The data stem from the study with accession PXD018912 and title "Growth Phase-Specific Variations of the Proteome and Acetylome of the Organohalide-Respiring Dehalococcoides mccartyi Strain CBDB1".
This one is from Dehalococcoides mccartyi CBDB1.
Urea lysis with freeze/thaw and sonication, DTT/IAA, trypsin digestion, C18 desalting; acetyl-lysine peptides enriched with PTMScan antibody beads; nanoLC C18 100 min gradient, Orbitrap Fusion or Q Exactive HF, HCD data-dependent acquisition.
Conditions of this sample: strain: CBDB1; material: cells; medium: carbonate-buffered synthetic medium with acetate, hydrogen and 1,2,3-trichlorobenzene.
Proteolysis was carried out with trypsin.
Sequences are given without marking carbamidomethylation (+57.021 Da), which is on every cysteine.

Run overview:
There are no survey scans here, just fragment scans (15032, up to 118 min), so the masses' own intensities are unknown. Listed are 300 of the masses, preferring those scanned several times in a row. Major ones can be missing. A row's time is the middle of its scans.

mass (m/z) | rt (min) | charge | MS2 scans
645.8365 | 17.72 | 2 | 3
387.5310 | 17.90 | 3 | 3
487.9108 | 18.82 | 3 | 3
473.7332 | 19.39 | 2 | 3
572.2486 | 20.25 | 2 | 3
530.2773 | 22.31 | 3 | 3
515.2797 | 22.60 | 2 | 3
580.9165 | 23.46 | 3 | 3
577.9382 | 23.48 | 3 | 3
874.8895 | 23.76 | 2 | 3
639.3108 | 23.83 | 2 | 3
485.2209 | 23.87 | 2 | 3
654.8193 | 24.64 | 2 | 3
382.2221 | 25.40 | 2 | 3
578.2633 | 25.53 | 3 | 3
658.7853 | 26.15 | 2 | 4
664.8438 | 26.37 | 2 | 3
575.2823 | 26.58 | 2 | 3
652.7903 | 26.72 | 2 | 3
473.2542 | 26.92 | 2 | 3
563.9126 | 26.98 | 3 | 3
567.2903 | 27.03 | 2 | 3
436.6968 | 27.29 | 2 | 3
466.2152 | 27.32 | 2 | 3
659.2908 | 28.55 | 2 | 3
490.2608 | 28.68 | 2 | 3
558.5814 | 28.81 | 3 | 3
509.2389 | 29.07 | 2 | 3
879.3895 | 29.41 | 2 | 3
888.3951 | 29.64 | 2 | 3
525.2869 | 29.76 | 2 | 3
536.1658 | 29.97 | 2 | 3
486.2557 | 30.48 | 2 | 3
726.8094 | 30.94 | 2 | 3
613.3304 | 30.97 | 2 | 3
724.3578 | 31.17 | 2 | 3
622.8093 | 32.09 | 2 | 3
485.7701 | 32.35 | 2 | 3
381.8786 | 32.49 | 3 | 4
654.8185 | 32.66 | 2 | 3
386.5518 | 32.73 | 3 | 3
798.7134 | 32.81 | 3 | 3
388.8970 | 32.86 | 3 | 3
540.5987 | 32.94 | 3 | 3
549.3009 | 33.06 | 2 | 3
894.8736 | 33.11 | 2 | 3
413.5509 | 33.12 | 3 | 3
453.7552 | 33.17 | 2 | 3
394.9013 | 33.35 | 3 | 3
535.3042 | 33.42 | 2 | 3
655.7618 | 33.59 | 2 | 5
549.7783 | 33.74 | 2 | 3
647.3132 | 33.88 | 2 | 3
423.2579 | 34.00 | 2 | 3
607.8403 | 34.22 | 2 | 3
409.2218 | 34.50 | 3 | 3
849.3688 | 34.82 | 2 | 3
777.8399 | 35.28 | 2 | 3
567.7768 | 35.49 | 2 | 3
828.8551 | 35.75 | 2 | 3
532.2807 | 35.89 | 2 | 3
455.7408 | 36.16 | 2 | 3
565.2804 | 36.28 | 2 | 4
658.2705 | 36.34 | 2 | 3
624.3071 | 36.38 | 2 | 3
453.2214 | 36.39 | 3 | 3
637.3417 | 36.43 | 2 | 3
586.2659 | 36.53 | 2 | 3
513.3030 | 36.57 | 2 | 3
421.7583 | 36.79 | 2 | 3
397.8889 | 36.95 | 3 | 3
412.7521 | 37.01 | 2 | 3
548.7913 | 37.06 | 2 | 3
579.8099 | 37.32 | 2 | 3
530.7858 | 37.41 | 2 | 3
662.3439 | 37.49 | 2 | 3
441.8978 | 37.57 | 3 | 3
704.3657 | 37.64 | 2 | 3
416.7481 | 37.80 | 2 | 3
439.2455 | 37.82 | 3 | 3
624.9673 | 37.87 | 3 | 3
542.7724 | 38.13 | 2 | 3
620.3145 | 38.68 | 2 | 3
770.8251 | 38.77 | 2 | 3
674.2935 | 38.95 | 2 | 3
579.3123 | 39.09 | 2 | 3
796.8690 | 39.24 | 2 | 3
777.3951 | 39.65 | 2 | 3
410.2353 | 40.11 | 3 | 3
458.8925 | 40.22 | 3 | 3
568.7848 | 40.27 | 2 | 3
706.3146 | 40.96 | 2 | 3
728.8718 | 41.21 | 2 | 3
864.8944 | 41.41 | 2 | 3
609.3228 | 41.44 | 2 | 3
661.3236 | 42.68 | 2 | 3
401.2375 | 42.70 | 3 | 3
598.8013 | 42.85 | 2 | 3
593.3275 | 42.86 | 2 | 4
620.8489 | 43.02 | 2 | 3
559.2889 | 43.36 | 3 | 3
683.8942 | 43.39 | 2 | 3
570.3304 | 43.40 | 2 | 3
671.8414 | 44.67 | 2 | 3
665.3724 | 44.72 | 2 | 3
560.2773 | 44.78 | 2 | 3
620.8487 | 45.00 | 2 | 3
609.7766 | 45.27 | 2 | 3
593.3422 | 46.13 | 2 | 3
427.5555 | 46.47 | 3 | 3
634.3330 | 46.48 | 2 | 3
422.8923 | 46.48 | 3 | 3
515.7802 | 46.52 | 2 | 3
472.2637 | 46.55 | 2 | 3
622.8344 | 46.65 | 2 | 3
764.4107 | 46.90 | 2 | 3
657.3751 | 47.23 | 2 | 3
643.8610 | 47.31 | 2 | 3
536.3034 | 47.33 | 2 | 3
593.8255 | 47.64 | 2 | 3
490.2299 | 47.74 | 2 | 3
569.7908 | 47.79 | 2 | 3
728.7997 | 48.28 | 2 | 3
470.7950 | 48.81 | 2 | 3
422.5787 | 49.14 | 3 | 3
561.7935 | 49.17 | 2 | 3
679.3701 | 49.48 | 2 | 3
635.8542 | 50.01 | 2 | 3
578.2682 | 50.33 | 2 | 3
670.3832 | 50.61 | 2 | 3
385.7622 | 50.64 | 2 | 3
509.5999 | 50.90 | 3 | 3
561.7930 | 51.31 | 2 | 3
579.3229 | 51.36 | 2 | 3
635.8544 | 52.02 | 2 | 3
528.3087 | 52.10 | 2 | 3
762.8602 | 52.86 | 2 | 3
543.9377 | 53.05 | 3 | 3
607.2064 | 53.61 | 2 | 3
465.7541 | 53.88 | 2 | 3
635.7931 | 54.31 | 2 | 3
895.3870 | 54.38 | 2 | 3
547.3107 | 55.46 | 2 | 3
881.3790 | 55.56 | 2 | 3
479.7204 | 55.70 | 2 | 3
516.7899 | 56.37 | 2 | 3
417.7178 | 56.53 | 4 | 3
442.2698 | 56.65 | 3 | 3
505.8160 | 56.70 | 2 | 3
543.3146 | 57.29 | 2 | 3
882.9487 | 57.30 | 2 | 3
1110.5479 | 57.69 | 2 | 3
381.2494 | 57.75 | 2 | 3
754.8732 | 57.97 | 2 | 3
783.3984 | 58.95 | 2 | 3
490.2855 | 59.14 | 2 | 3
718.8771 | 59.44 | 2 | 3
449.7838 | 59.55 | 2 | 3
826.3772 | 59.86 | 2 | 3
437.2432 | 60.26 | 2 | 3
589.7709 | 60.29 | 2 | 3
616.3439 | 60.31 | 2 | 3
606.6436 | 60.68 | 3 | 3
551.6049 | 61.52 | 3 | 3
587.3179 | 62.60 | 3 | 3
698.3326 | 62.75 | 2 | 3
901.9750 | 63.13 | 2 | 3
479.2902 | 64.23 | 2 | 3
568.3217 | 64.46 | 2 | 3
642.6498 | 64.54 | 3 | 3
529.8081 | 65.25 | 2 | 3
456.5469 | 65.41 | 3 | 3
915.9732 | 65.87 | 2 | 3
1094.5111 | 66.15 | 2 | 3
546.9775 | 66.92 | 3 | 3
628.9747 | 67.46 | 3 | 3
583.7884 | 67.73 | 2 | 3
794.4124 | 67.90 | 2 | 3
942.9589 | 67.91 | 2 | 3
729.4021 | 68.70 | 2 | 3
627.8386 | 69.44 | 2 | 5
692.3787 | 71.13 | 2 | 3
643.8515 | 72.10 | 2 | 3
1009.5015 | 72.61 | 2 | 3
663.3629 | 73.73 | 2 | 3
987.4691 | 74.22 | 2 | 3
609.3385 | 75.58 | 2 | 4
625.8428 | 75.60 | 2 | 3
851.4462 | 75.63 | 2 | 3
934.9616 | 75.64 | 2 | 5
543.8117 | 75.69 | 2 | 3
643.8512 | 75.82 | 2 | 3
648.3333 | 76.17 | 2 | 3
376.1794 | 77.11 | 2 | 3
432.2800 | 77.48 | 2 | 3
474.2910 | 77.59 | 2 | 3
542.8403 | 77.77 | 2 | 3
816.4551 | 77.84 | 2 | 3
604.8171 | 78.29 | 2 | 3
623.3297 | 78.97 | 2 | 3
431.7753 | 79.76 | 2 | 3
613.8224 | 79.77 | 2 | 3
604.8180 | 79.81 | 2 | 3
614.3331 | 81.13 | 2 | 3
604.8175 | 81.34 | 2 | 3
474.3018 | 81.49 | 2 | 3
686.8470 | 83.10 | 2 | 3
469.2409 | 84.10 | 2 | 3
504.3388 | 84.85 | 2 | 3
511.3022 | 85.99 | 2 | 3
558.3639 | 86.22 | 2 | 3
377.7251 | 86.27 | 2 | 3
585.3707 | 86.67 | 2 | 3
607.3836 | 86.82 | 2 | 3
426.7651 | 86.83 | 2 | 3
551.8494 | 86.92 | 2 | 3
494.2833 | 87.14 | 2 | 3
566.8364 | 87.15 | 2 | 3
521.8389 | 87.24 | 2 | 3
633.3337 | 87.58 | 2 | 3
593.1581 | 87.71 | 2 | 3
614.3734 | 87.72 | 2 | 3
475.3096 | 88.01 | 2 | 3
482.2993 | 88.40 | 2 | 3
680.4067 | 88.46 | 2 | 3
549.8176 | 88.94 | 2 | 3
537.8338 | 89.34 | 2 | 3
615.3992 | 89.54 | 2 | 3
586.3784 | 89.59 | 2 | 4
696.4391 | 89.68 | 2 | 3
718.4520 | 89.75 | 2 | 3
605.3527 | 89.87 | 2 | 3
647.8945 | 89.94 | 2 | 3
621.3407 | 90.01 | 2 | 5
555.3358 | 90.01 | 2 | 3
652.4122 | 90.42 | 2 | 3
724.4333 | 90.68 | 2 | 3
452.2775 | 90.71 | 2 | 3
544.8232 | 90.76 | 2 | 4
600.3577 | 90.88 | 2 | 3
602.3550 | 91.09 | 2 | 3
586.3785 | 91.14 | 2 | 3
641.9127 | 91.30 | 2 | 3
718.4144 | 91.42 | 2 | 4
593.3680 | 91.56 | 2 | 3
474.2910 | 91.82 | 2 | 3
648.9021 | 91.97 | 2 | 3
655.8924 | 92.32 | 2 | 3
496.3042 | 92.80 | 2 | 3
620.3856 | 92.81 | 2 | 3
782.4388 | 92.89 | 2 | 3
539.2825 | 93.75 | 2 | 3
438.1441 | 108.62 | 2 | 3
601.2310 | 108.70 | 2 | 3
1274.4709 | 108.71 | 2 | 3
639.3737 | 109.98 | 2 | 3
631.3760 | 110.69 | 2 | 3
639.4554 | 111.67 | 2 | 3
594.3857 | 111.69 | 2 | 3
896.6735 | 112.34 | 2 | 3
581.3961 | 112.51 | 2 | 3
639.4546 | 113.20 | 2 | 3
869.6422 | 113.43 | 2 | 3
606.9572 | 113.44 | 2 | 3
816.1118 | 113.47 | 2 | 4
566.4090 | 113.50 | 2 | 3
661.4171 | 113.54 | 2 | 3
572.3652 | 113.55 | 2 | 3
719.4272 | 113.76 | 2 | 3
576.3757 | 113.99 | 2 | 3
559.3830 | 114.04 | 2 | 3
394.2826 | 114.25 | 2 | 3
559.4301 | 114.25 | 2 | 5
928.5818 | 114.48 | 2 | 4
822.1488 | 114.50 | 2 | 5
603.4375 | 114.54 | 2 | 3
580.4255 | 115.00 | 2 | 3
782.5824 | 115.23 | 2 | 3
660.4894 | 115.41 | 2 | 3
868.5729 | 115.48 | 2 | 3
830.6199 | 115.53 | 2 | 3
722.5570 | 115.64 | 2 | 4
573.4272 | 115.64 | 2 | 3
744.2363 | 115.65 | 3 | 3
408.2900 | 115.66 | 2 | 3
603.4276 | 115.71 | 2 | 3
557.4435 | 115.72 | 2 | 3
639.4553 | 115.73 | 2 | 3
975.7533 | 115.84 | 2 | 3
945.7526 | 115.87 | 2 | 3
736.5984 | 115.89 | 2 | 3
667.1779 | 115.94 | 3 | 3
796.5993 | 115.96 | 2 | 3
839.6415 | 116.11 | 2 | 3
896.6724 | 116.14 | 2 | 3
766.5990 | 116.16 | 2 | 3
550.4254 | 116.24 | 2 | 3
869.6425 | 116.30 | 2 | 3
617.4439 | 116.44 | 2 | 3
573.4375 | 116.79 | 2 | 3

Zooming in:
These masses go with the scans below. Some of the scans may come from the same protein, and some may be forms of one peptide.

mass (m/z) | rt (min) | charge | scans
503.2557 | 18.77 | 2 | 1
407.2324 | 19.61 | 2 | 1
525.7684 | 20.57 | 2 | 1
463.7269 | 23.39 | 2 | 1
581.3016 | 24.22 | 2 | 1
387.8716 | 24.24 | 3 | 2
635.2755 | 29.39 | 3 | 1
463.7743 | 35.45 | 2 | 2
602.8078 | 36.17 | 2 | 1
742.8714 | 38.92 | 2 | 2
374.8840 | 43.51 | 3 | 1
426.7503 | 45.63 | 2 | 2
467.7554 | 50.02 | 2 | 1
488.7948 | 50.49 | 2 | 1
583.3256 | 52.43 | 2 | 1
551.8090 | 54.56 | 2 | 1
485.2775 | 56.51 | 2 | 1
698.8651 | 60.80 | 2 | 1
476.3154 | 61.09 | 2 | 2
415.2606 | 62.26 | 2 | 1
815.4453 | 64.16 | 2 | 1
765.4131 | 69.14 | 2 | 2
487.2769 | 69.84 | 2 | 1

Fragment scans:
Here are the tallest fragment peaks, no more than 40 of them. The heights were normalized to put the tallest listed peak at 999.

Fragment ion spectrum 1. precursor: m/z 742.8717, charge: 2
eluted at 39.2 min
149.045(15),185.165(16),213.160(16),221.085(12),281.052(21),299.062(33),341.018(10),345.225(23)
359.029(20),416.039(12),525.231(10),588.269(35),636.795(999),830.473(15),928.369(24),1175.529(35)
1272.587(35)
Hits:
- LVPPSGADNSSDLGR (possible)
Protein: Iron-sulfur cluster binding protein (cbdbA659, A0A916KMA3), if the peptide is right
Peak labels:
mz,ion
345.23,y3
1175.53,y12
588.27,y12^2
1272.59,y13
636.80,y13^2
213.16,b2
185.17,a2
525.23,int PPSGAD

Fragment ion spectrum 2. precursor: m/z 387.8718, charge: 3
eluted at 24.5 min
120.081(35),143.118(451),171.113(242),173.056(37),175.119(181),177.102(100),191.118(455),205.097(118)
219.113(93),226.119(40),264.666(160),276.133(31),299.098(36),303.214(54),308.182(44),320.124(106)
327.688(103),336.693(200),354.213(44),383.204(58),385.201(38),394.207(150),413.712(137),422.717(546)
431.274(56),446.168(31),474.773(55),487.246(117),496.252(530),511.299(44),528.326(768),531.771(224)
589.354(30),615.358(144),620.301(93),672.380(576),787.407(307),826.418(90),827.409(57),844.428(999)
Hits:
- VAFGDGSPQKR (confident)
Protein: Small ribosomal subunit protein uS12 (rpsL, Q3ZZM8)
Peak labels:
mz,ion
175.12,y1
303.21,y2
431.27,y3
528.33,y4
264.67,y4^2
615.36,y5
308.18,y5^2
672.38,y6
336.69,y6^2
787.41,y7
394.21,y7^2
844.43,y8
422.72,y8^2
496.25,y9^2
531.77,y10^2
171.11,b2
511.30,y4-17
327.69,y6-18^2
385.20,y7-18^2
826.42,y8-18
827.41,y8-17
413.71,y8-18^2
487.25,y9-18^2
143.12,a2
173.06,int GD
177.10,int FG-28
191.12,int AF-28
205.10,int FG
219.11,int AF
226.12,int PQ
276.13,int AFG
320.12,int FGD
354.21,int PQK
120.08,immonium F

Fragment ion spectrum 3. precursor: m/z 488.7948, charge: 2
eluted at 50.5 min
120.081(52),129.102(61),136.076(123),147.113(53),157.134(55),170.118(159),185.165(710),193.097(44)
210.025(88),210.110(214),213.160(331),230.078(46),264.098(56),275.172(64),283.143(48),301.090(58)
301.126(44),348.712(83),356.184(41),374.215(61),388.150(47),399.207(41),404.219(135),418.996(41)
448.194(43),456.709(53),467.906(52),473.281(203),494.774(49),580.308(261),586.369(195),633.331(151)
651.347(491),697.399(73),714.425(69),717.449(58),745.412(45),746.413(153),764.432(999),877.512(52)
Hits:
- VIIAGTFGAK (confident)
Protein: Iron-sulfur cluster binding protein (cbdbA659, A0A916KMA3)
Peak labels:
mz,ion
147.11,y1
275.17,y3
580.31,y6
651.35,y7
764.43,y8
877.51,y9
213.16,b2
129.10,y1-18
633.33,y7-18
746.41,y8-18
185.17,a2
120.08,immonium F

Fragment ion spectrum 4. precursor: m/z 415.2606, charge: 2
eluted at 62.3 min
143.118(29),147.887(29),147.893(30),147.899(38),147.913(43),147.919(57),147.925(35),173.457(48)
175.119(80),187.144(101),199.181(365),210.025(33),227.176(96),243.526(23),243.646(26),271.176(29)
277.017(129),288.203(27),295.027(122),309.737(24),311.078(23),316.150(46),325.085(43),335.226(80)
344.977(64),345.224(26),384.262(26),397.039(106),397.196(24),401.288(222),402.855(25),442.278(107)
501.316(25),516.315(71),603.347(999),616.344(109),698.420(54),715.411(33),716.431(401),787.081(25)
Hits:
- ILSDLLR (possible)
- LISDLIR (possible)
Protein: AP endonuclease, family 2 protein (cbdbA340, A0A916NUA2)
Peak labels (first sequence):
mz,ion
175.12,y1
288.20,y2
401.29,y3
516.32,y4
603.35,y5
716.43,y6
227.18,b2
271.18,y2-17
384.26,y3-17
698.42,y6-18
199.18,a2
316.15,int LSD

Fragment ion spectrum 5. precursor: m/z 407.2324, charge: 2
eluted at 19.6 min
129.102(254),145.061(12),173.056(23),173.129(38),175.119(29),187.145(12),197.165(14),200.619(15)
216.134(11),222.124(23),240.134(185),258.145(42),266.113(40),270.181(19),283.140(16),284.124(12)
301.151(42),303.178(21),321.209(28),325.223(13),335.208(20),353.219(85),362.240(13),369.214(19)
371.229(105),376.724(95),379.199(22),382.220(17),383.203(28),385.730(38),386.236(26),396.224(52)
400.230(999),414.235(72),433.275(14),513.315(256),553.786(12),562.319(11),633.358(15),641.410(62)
Hits:
- [Carbamyl]-EKIPAGR (probable)
Protein: Type IV pilus assembly family protein (cbdbA1309, A0A916KN58)
Peak labels:
mz,ion
175.12,y1
303.18,y3
400.23,y4
200.62,y4^2
513.32,y5
641.41,y6
321.21,y6^2
173.06,b1
301.15,b2
414.24,b3
382.22,y4-18
383.20,y4-17
283.14,b2-18
284.12,b2-17
396.22,b3-18
145.06,a1
386.24,a3

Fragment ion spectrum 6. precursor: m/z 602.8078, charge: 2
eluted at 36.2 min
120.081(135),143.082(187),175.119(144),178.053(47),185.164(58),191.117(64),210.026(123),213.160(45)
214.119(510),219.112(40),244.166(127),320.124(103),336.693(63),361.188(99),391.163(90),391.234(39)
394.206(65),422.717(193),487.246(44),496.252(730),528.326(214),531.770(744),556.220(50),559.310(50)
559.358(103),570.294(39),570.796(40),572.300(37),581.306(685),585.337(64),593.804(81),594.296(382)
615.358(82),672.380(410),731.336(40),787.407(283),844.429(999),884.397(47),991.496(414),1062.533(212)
Compared with scan 2, the neutral mass is about 43.01 Da heavier. The peaks in common include that scan's y6, y6^2, y7, y7^2, y8, y8^2, y9^2 and y10^2. Moved by the same mass: scan 2's b2 to 214.12.
Hits:
- [Carbamyl]-VAFGDGSPQKR (probable)
Protein: Small ribosomal subunit protein uS12 (rpsL, Q3ZZM8)
Peak labels:
mz,ion
175.12,y1
528.33,y4
615.36,y5
672.38,y6
336.69,y6^2
787.41,y7
394.21,y7^2
844.43,y8
422.72,y8^2
991.50,y9
496.25,y9^2
1062.53,y10
531.77,y10^2
143.08,b1
214.12,b2
361.19,b3
487.25,y9-18^2
884.40,b9-18
593.80,precursor-18^2
594.30,precursor-17^2
191.12,int AF-28
219.11,int AF
320.12,int FGD
391.16,int AFGD
120.08,immonium F

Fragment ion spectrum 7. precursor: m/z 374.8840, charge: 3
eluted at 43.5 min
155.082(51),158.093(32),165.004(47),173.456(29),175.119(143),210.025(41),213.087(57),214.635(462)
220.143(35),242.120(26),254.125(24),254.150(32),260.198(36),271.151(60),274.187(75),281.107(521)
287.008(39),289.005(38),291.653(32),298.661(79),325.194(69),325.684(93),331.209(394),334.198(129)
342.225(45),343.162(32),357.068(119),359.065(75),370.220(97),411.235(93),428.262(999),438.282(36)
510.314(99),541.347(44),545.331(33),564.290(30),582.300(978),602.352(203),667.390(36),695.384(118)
Hits:
- GGRVPDLPGVR (confident)
Protein: Small ribosomal subunit protein uS12 (rpsL, Q3ZZM8)
Peak labels:
mz,ion
175.12,y1
274.19,y2
331.21,y3
428.26,y4
214.64,y4^2
541.35,y5
271.15,b3
370.22,b4
582.30,b6
291.65,b6^2
695.38,b7
158.09,y1-17
411.24,y4-17
254.13,b3-17
564.29,b6-18
342.23,a4
667.39,a7
155.08,int PG
213.09,int PD
254.15,int PGV

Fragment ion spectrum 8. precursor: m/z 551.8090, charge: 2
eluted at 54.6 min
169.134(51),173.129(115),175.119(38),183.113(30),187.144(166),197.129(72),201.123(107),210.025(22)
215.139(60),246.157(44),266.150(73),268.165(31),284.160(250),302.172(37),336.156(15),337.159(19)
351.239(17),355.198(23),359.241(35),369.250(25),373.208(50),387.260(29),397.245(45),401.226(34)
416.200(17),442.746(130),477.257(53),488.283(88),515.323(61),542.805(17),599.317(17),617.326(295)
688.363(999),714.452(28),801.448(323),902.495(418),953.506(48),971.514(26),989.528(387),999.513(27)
Hits:
- ISTIAEELAR (confident)
Protein: Type IV pilus assembly family protein (cbdbA1309, A0A916KN58)
Peak labels:
mz,ion
175.12,y1
246.16,y2
359.24,y3
488.28,y4
617.33,y5
688.36,y6
801.45,y7
401.23,y7^2
902.50,y8
989.53,y9
201.12,b2
302.17,b3
599.32,y5-18
442.75,y8-18^2
971.51,y9-18
183.11,b2-18
284.16,b3-18
397.25,b4-18
173.13,a2
542.81,precursor-18^2
187.14,int TI-28
197.13,int TI-18
215.14,int TI
373.21,int STIA

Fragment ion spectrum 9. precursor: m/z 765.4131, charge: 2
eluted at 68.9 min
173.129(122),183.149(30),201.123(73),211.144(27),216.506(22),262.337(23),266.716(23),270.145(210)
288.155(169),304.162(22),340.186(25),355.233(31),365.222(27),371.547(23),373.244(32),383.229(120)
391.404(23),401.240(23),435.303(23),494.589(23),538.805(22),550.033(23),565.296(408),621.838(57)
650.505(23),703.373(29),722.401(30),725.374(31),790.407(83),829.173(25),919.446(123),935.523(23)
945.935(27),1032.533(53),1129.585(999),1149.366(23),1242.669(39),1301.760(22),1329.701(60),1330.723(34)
Hits:
- SLSLPIESQSLAER (confident)
Protein: Type IV pilus assembly family protein (cbdbA1309, A0A916KN58)
Peak labels:
mz,ion
304.16,y2
703.37,y6
790.41,y7
919.45,y8
1032.53,y9
1129.59,y10
565.30,y10^2
1242.67,y11
621.84,y11^2
1329.70,y12
201.12,b2
288.16,b3
401.24,b4
270.15,b3-18
383.23,b4-18
173.13,a2
373.24,a4
183.15,int LP-28
211.14,int LP
340.19,int PIE

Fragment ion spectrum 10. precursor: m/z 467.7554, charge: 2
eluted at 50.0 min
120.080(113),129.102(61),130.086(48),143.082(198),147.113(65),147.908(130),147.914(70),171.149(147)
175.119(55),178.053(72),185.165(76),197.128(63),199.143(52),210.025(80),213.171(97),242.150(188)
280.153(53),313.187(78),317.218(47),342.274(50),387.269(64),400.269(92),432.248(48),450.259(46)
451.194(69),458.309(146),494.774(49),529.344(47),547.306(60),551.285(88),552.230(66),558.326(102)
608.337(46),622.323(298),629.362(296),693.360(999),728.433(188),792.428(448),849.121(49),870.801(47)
Hits:
- [Carbamyl]-VVAAM[Oxidation]SGLK (likely)
Protein: Type IV pilus assembly family protein (cbdbA1309, A0A916KN58), if the peptide is right
Peak labels:
mz,ion
147.11,y1
317.22,y3
551.29,y5
622.32,y6
693.36,y7
792.43,y8
143.08,b1
242.15,b2
313.19,b3
129.10,y1-18
130.09,y1-17
558.33,y6-64
629.36,y7-64
728.43,y8-64

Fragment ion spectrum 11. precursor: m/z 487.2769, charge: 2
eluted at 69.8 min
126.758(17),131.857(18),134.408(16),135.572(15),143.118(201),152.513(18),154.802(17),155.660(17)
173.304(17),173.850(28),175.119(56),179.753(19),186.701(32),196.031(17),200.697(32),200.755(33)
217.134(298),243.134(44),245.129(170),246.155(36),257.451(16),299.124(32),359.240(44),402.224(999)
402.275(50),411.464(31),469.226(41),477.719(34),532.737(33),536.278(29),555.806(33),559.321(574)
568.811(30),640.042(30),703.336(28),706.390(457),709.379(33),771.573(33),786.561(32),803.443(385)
Hits:
- GLPFAELAR (probable)
Protein: Methionine synthase (cbdbA481, A0A916P3S8)
Peak labels:
mz,ion
175.12,y1
246.16,y2
359.24,y3
559.32,y5
706.39,y6
803.44,y7
402.22,y7^2
143.12,a2
217.13,int PF-28
243.13,int EL
245.13,int PF

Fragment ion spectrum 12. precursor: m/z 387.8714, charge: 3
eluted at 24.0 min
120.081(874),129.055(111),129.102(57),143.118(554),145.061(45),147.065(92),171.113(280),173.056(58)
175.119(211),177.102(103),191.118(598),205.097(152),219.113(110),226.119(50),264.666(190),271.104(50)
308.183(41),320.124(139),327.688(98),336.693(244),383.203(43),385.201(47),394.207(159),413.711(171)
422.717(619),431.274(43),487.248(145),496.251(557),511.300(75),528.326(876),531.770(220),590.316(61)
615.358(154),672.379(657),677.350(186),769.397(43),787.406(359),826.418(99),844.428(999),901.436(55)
Same precursor as scan 2. Recurring here: scan 2's y6, y6^2, y7, y7^2, y8, y8^2, y9^2 and y10^2.
Hits:
- VAFGDGSPQKR (confident)
Protein: Small ribosomal subunit protein uS12 (rpsL, Q3ZZM8)
Peak labels:
mz,ion
175.12,y1
431.27,y3
528.33,y4
264.67,y4^2
615.36,y5
308.18,y5^2
672.38,y6
336.69,y6^2
787.41,y7
394.21,y7^2
844.43,y8
422.72,y8^2
496.25,y9^2
531.77,y10^2
171.11,b2
511.30,y4-17
327.69,y6-18^2
769.40,y7-18
385.20,y7-18^2
826.42,y8-18
413.71,y8-18^2
487.25,y9-18^2
143.12,a2
145.06,int GS
173.06,int GD
177.10,int FG-28
191.12,int AF-28
205.10,int FG
219.11,int AF
226.12,int PQ
320.12,int FGD
120.08,immonium F

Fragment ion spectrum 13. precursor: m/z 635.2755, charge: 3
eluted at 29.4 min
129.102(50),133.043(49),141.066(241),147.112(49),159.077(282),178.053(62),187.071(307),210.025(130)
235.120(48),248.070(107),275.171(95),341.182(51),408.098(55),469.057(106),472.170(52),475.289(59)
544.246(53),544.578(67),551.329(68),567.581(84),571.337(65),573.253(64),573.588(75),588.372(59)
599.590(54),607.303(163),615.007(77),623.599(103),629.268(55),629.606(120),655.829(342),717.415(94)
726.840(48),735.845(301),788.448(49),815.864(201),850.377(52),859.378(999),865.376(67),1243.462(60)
Hits:
- GESCCPHCQAEITVQK (confident)
Protein: Conserved domain protein (cbdbA905, A0A916NYS2)
Peak labels:
mz,ion
147.11,y1
275.17,y2
475.29,y4
588.37,y5
717.42,y6
788.45,y7
607.30,y10^2
655.83,y11^2
735.85,y12^2
815.86,y13^2
544.25,y13^3
859.38,y14^2
573.25,y14^3
187.07,b2
129.10,y1-18
726.84,y12-18^2
850.38,y14-18^2
159.08,a2
629.27,precursor-18^3
235.12,int PH
248.07,int SC
408.10,int SCC
133.04,immonium C(cam)
544.58,y13^3 iso1
573.59,y14^3 iso1
629.61,precursor-18^3 iso1

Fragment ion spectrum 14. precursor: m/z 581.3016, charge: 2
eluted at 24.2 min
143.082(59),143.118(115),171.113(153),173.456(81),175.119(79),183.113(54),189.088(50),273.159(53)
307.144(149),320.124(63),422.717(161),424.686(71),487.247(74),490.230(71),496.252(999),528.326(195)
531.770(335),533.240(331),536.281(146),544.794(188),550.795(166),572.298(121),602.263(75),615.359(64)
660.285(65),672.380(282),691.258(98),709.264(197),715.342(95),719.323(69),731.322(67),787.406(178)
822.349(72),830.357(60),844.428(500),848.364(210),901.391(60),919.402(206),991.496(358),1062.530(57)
Same neutral mass as scan 12, at another charge and at about the same time. Shared peaks include scan 12's y4, y5, y6, y7, y8, y8^2, y9^2 and y10^2.
Hits:
- VAFGDGSPQKR (confident)
Protein: Small ribosomal subunit protein uS12 (rpsL, Q3ZZM8)
Peak labels:
mz,ion
175.12,y1
528.33,y4
615.36,y5
672.38,y6
787.41,y7
844.43,y8
422.72,y8^2
991.50,y9
496.25,y9^2
1062.53,y10
531.77,y10^2
171.11,b2
490.23,b5
487.25,y9-18^2
143.12,a2
572.30,precursor-18^2
320.12,int FGD

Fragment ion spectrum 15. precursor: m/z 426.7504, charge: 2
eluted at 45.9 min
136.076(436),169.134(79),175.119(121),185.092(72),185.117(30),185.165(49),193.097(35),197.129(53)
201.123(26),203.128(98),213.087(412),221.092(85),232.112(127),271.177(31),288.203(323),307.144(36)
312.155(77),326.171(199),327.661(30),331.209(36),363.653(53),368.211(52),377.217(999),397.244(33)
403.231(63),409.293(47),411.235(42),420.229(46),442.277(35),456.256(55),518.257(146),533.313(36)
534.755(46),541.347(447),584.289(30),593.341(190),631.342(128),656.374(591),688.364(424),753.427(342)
Against scan 7, the neutral mass is about 270.14 Da lighter. The peaks in common include that scan's y1, y3 and y5. Moved by the same mass: scan 7's b6 to 312.16 (b3 here).
Hits:
- VPDLPGVR (confident)
Protein: Small ribosomal subunit protein uS12 (rpsL, Q3ZZM8)
Peak labels:
mz,ion
175.12,y1
331.21,y3
541.35,y5
271.18,y5^2
656.37,y6
753.43,y7
377.22,y7^2
197.13,b2
312.16,b3
411.24,y4-17
368.21,y7-18^2
169.13,a2
185.09,int PD-28
213.09,int PD
326.17,int PDL
Probable co-eluting peptide: YGIDDIR (2+), giving b2 221.09, y2 288.20, y3 403.23, y4 518.26, y5 631.34, y6 688.36

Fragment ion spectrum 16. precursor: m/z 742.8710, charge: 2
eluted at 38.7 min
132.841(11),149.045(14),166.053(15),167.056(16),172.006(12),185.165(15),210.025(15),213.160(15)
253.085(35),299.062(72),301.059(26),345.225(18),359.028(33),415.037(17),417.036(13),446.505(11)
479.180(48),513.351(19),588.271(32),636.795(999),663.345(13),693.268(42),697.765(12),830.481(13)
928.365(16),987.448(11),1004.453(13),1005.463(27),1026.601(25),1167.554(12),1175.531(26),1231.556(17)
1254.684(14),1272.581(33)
Hits:
- LVPPSGADNSSDLGR (possible)
Protein: Iron-sulfur cluster binding protein (cbdbA659, A0A916KMA3), if the peptide is right
Peak labels:
mz,ion
345.23,y3
1175.53,y12
588.27,y12^2
1272.58,y13
636.80,y13^2
213.16,b2
185.17,a2

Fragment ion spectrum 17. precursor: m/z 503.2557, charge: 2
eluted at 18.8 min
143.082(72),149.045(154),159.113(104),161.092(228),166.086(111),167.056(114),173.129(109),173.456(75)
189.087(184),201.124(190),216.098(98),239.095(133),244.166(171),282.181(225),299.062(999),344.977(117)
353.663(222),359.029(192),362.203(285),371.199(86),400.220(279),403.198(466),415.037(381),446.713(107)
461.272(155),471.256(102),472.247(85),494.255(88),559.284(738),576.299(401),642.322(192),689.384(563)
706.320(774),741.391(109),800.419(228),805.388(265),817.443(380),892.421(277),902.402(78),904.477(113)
Hits:
- LSVM[Oxidation]GSGNPK (confident)
Protein: Iron-sulfur cluster binding protein (cbdbA659, A0A916KMA3)
Peak labels:
mz,ion
244.17,y2
559.28,y6
706.32,y7
353.66,y7^2
805.39,y8
403.20,y8^2
892.42,y9
446.71,y9^2
201.12,b2
642.32,y7-64
741.39,y8-64
371.20,y8-64^2
282.18,b3-18
173.13,a2
471.26,precursor-64^2
494.26,precursor-18^2

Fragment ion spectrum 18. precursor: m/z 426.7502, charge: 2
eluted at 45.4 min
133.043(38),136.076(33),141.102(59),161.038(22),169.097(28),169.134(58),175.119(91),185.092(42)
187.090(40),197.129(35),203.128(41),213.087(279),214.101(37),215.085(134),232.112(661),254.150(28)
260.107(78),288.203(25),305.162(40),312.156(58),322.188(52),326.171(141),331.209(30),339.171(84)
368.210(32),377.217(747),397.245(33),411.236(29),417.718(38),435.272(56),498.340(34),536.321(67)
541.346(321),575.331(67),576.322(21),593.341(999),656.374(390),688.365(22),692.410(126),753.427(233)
Same precursor as scan 15. Shared peaks include that scan's b2, b3, y1, y3, y5, y6, y7 and y7^2.
Hits:
- VPDLPGVR (confident)
Protein: Small ribosomal subunit protein uS12 (rpsL, Q3ZZM8)
Peak labels:
mz,ion
175.12,y1
331.21,y3
541.35,y5
656.37,y6
753.43,y7
377.22,y7^2
197.13,b2
312.16,b3
411.24,y4-17
368.21,y7-18^2
169.13,a2
254.15,int PGV
326.17,int PDL
Probable co-eluting peptide: CVGTLFR (2+), giving b2 260.11, y2 322.19, y3 435.27, y4 536.32, y5 593.34, y6 692.41

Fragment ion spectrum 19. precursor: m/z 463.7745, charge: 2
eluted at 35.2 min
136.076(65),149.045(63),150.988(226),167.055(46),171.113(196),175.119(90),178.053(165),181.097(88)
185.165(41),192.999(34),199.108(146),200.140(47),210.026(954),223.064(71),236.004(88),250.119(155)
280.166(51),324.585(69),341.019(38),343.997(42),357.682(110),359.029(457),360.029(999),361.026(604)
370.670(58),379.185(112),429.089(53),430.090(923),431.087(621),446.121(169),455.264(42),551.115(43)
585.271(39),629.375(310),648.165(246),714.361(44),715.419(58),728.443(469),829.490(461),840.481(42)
Hits:
- PTVNQLVR (confident)
Protein: Small ribosomal subunit protein uS12 (rpsL, Q3ZZM8)
Peak labels:
mz,ion
175.12,y1
629.38,y5
728.44,y6
829.49,y7
199.11,b2
181.10,b2-18
280.17,b3-18
171.11,a2
455.26,precursor-17^2

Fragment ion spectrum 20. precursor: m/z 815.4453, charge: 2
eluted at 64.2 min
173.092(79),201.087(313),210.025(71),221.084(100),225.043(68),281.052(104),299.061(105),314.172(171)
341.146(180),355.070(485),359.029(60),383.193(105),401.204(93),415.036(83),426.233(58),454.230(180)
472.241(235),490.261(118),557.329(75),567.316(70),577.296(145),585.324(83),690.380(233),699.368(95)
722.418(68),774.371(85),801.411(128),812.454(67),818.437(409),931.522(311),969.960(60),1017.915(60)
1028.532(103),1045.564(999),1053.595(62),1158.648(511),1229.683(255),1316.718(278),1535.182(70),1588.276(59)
Hits:
- AELSAINIQLSNTQK (confident)
Protein: Type IV pilus assembly family protein (cbdbA1309, A0A916KN58)
Peak labels:
mz,ion
490.26,y4
577.30,y5
690.38,y6
818.44,y7
931.52,y8
1045.56,y9
1158.65,y10
1229.68,y11
1316.72,y12
201.09,b2
314.17,b3
401.20,b4
472.24,b5
585.32,b6
699.37,b7
812.45,b8
1053.60,b10
801.41,y7-17
1028.53,y9-17
383.19,b4-18
454.23,b5-18
567.32,b6-18
173.09,a2
557.33,a6

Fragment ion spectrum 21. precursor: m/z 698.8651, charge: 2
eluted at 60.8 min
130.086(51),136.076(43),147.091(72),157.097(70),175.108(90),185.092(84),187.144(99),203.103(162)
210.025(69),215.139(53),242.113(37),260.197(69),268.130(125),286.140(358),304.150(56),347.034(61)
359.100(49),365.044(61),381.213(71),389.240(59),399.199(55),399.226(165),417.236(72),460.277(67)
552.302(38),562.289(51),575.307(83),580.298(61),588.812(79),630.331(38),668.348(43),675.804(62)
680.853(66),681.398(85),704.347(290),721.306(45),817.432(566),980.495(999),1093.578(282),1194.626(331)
Hits:
- TTTLYIEDAEIK (confident)
Protein: Type IV pilus assembly family protein (cbdbA1309, A0A916KN58)
Peak labels:
mz,ion
260.20,y2
389.24,y3
460.28,y4
575.31,y5
704.35,y6
817.43,y7
980.50,y8
1093.58,y9
1194.63,y10
203.10,b2
304.15,b3
417.24,b4
580.30,b5
130.09,y1-17
588.81,y10-18^2
185.09,b2-18
286.14,b3-18
399.23,b4-18
562.29,b5-18
175.11,a2
552.30,a5
187.14,int TL-28
215.14,int TL
136.08,immonium Y

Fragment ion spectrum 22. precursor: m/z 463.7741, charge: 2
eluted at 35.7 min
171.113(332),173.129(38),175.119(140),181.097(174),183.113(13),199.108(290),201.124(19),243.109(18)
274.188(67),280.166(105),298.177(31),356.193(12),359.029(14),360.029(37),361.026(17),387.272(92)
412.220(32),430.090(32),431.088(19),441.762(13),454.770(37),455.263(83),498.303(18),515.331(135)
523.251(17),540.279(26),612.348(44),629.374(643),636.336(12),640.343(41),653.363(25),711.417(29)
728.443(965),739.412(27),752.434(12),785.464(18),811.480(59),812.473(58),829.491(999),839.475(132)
The same precursor as scan 19. Recurring here: that scan's b2, y1, y5, y6 and y7.
Hits:
- PTVNQLVR (confident)
Protein: Small ribosomal subunit protein uS12 (rpsL, Q3ZZM8)
Peak labels:
mz,ion
175.12,y1
274.19,y2
387.27,y3
515.33,y4
629.37,y5
728.44,y6
829.49,y7
199.11,b2
298.18,b3
412.22,b4
540.28,b5
653.36,b6
752.43,b7
498.30,y4-17
612.35,y5-17
711.42,y6-17
811.48,y7-18
181.10,b2-18
280.17,b3-18
523.25,b5-17
636.34,b6-17
171.11,a2
454.77,precursor-18^2
455.26,precursor-17^2
173.13,int TV-28
183.11,int TV-18
201.12,int TV
243.11,int NQ
356.19,int NQL

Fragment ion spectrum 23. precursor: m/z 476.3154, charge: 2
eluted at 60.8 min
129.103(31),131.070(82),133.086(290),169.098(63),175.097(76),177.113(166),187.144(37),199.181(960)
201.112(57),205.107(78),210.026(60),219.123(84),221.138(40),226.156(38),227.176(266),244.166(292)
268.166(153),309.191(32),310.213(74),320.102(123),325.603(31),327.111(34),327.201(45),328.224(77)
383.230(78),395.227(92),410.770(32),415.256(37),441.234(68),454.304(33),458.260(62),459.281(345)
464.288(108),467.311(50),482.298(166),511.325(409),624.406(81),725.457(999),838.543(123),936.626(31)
Hits:
- IITLPAVPK (confident)
Protein: Type IV pilus assembly family protein (cbdbA1309, A0A916KN58)
Peak labels:
mz,ion
244.17,y2
511.33,y5
624.41,y6
725.46,y7
838.54,y8
227.18,b2
328.22,b3
129.10,y1-18
226.16,y2-18
410.77,y8-18^2
310.21,b3-18
199.18,a2
467.31,precursor-18^2
169.10,int PA
268.17,int PAV
383.23,int TLPA

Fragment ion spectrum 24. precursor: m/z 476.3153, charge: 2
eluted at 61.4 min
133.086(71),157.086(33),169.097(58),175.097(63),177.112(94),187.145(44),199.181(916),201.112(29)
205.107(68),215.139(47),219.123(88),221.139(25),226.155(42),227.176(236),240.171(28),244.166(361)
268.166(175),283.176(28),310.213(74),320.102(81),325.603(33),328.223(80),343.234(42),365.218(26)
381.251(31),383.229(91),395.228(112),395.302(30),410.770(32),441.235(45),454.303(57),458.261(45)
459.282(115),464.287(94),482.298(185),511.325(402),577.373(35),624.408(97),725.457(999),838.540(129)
The same precursor as scan 23. Shared peaks include scan 23's b2, b3, y2, y5, y6, y7 and y8.
Hits:
- IITLPAVPK (confident)
Protein: Type IV pilus assembly family protein (cbdbA1309, A0A916KN58)
Peak labels:
mz,ion
244.17,y2
343.23,y3
511.33,y5
624.41,y6
725.46,y7
838.54,y8
227.18,b2
328.22,b3
226.16,y2-18
410.77,y8-18^2
310.21,b3-18
199.18,a2
169.10,int PA
187.15,int IT-28
215.14,int IT
268.17,int PAV
365.22,int PAVP
381.25,int LPAV
383.23,int TLPA

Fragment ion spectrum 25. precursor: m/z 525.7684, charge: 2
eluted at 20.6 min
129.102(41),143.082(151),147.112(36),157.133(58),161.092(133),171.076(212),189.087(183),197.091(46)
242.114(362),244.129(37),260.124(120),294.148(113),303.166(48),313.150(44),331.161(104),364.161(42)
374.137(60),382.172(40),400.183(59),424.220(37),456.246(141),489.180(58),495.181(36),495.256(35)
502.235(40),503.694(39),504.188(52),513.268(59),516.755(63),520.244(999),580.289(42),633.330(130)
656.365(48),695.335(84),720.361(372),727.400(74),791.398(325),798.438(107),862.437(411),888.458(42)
Hits: no reliable match
Seems to contain ions of: STAASIPEM[Oxidation]K (2+), giving y1 147.11, b2 189.09, b3 260.12, y2 294.15, b4 331.16, y4 520.24, y5 633.33, y6 720.36, y7 791.40, y8 862.44

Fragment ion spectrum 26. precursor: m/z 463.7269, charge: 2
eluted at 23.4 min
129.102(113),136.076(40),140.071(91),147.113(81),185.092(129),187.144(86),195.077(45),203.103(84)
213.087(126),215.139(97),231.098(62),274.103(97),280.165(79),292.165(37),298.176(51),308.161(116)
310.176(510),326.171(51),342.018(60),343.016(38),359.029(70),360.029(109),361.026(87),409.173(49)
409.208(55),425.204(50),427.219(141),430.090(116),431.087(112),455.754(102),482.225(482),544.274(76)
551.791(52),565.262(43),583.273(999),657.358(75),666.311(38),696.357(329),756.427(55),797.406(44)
Hits:
- ETITGDYK (confident)
Protein: Type IV pilus assembly family protein (cbdbA1309, A0A916KN58)
Peak labels:
mz,ion
147.11,y1
310.18,y2
425.20,y3
482.23,y4
583.27,y5
696.36,y6
797.41,y7
231.10,b2
129.10,y1-18
292.17,y2-18
565.26,y5-18
213.09,b2-18
326.17,b3-18
427.22,b4-18
203.10,a2
187.14,int TI-28
215.14,int TI
274.10,int TGD
136.08,immonium Y

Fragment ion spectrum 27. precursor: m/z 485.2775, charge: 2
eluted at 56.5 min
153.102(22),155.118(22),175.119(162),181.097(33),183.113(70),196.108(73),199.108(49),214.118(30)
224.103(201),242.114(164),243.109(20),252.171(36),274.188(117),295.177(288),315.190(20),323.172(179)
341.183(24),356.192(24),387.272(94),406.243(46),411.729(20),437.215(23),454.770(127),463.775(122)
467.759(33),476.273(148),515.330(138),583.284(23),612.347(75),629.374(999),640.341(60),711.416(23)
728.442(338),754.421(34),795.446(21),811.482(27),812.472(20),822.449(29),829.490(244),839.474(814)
Compared with scan 19, this peptide measures about 43.01 Da heavier. The peaks in common include that scan's y1, y5, y6 and y7. Shifted by that mass: that scan's b2 to 242.11.
Hits:
- [Carbamyl]-PTVNQLVR (likely)
Protein: Small ribosomal subunit protein uS12 (rpsL, Q3ZZM8), if the peptide is right
Peak labels:
mz,ion
175.12,y1
274.19,y2
387.27,y3
515.33,y4
629.37,y5
315.19,y5^2
728.44,y6
829.49,y7
242.11,b2
341.18,b3
583.28,b5
612.35,y5-17
711.42,y6-17
811.48,y7-18
406.24,y7-18^2
224.10,b2-18
323.17,b3-18
437.22,b4-18
214.12,a2
476.27,precursor-18^2
243.11,int NQ
356.19,int NQL

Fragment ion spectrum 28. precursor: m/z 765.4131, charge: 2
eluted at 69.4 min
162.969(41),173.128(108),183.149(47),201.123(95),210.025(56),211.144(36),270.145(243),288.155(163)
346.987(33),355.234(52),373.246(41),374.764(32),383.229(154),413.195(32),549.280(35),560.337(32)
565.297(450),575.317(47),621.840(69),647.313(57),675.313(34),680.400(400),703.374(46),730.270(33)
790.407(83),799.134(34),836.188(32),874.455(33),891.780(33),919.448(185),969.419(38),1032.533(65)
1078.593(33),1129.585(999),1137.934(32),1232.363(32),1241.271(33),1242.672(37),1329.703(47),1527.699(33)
Same precursor as scan 9. The peaks in common include that scan's y7, y8, y9, y10, y10^2, y11, y11^2 and y12.
Hits:
- SLSLPIESQSLAER (confident)
Protein: Type IV pilus assembly family protein (cbdbA1309, A0A916KN58)
Peak labels:
mz,ion
575.32,y5
703.37,y6
790.41,y7
919.45,y8
1032.53,y9
1129.59,y10
565.30,y10^2
1242.67,y11
621.84,y11^2
1329.70,y12
201.12,b2
288.16,b3
270.15,b3-18
383.23,b4-18
173.13,a2
183.15,int LP-28
211.14,int LP

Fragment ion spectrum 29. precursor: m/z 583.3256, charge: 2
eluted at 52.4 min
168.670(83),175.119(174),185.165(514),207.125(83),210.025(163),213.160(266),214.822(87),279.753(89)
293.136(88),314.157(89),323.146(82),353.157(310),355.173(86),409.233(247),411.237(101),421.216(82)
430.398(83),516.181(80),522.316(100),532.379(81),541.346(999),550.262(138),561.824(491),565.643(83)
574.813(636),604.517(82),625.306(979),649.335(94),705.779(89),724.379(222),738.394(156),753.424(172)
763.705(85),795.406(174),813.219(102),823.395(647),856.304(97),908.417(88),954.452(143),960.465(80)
Compared with scan 7, the neutral mass is about 43.01 Da heavier. The peaks in common include that scan's y1 and y5. Moved by the same mass: that scan's b3 to 314.16, b6 to 625.31, b7 to 738.39.
Hits:
- [Carbamyl]-GGRVPDLPGVR (likely)
Protein: Small ribosomal subunit protein uS12 (rpsL, Q3ZZM8), if the peptide is right
Peak labels:
mz,ion
175.12,y1
541.35,y5
753.42,y7
314.16,b3
625.31,b6
738.39,b7
411.24,y4-17
574.81,precursor-17^2

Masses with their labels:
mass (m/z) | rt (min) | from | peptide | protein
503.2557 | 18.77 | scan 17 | LSVM[Oxidation]GSGNPK | cbdbA659
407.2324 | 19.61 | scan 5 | [Carbamyl]-EKIPAGR | Type IV pilus assembly family protein (A0A916KN58)
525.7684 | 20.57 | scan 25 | unlabelled | -
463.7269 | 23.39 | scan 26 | ETITGDYK | Type IV pilus assembly family protein (A0A916KN58)
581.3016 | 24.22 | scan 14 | VAFGDGSPQKR | rpsL
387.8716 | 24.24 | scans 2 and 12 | VAFGDGSPQKR | rpsL
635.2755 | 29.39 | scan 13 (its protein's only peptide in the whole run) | GESCCPHCQAEITVQK | cbdbA905 (rests on one peptide)
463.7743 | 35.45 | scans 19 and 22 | PTVNQLVR | rpsL
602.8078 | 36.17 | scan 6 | [Carbamyl]-VAFGDGSPQKR | rpsL
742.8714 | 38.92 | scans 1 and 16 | LVPPSGADNSSDLGR (uncertain) | cbdbA659, if the peptide is right
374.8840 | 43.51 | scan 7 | GGRVPDLPGVR | rpsL
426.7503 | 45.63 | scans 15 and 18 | VPDLPGVR | rpsL
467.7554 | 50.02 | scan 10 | [Carbamyl]-VVAAM[Oxidation]SGLK (uncertain) | Type IV pilus assembly family protein (A0A916KN58), if the peptide is right
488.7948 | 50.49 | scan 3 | VIIAGTFGAK | cbdbA659
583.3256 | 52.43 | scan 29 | [Carbamyl]-GGRVPDLPGVR (uncertain) | rpsL, if the peptide is right
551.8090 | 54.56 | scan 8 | ISTIAEELAR | Type IV pilus assembly family protein (A0A916KN58)
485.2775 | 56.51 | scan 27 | [Carbamyl]-PTVNQLVR (uncertain) | rpsL, if the peptide is right
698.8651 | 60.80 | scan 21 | TTTLYIEDAEIK | Type IV pilus assembly family protein (A0A916KN58)
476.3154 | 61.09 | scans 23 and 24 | IITLPAVPK | Type IV pilus assembly family protein (A0A916KN58)
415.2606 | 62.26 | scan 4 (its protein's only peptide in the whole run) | ILSDLLR (I or L uncertain) | cbdbA340 (rests on one peptide)
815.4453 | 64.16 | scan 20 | AELSAINIQLSNTQK | Type IV pilus assembly family protein (A0A916KN58)
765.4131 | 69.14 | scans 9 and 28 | SLSLPIESQSLAER | Type IV pilus assembly family protein (A0A916KN58)
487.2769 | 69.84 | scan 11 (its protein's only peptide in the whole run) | GLPFAELAR | cbdbA481 (rests on one peptide)

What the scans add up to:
- Scans 2, 6, 7, 12, 14, 15, 18, 19 and 22: 4 peptides of Small ribosomal subunit protein uS12 (rpsL, Q3ZZM8). These scans cover residues 2-9, 35-45 and 98-108 of its 144 residues. Scans 27 and 29 may belong here too.
- Scans 3 and 17: 2 peptides of Iron-sulfur cluster binding protein (cbdbA659, A0A916KMA3). These scans cover residues 431-440 and 536-545 of its 640 residues. Scans 1 and 16 may belong here too.
- Scans 5, 8, 9, 20, 21, 23, 24, 26 and 28: 7 peptides of Type IV pilus assembly family protein (cbdbA1309, A0A916KN58). These scans cover residues 4-15, 59-65, 79-87, 193-216, 365-379 and 403-410 of its 494 residues. Scan 10 may belong here too.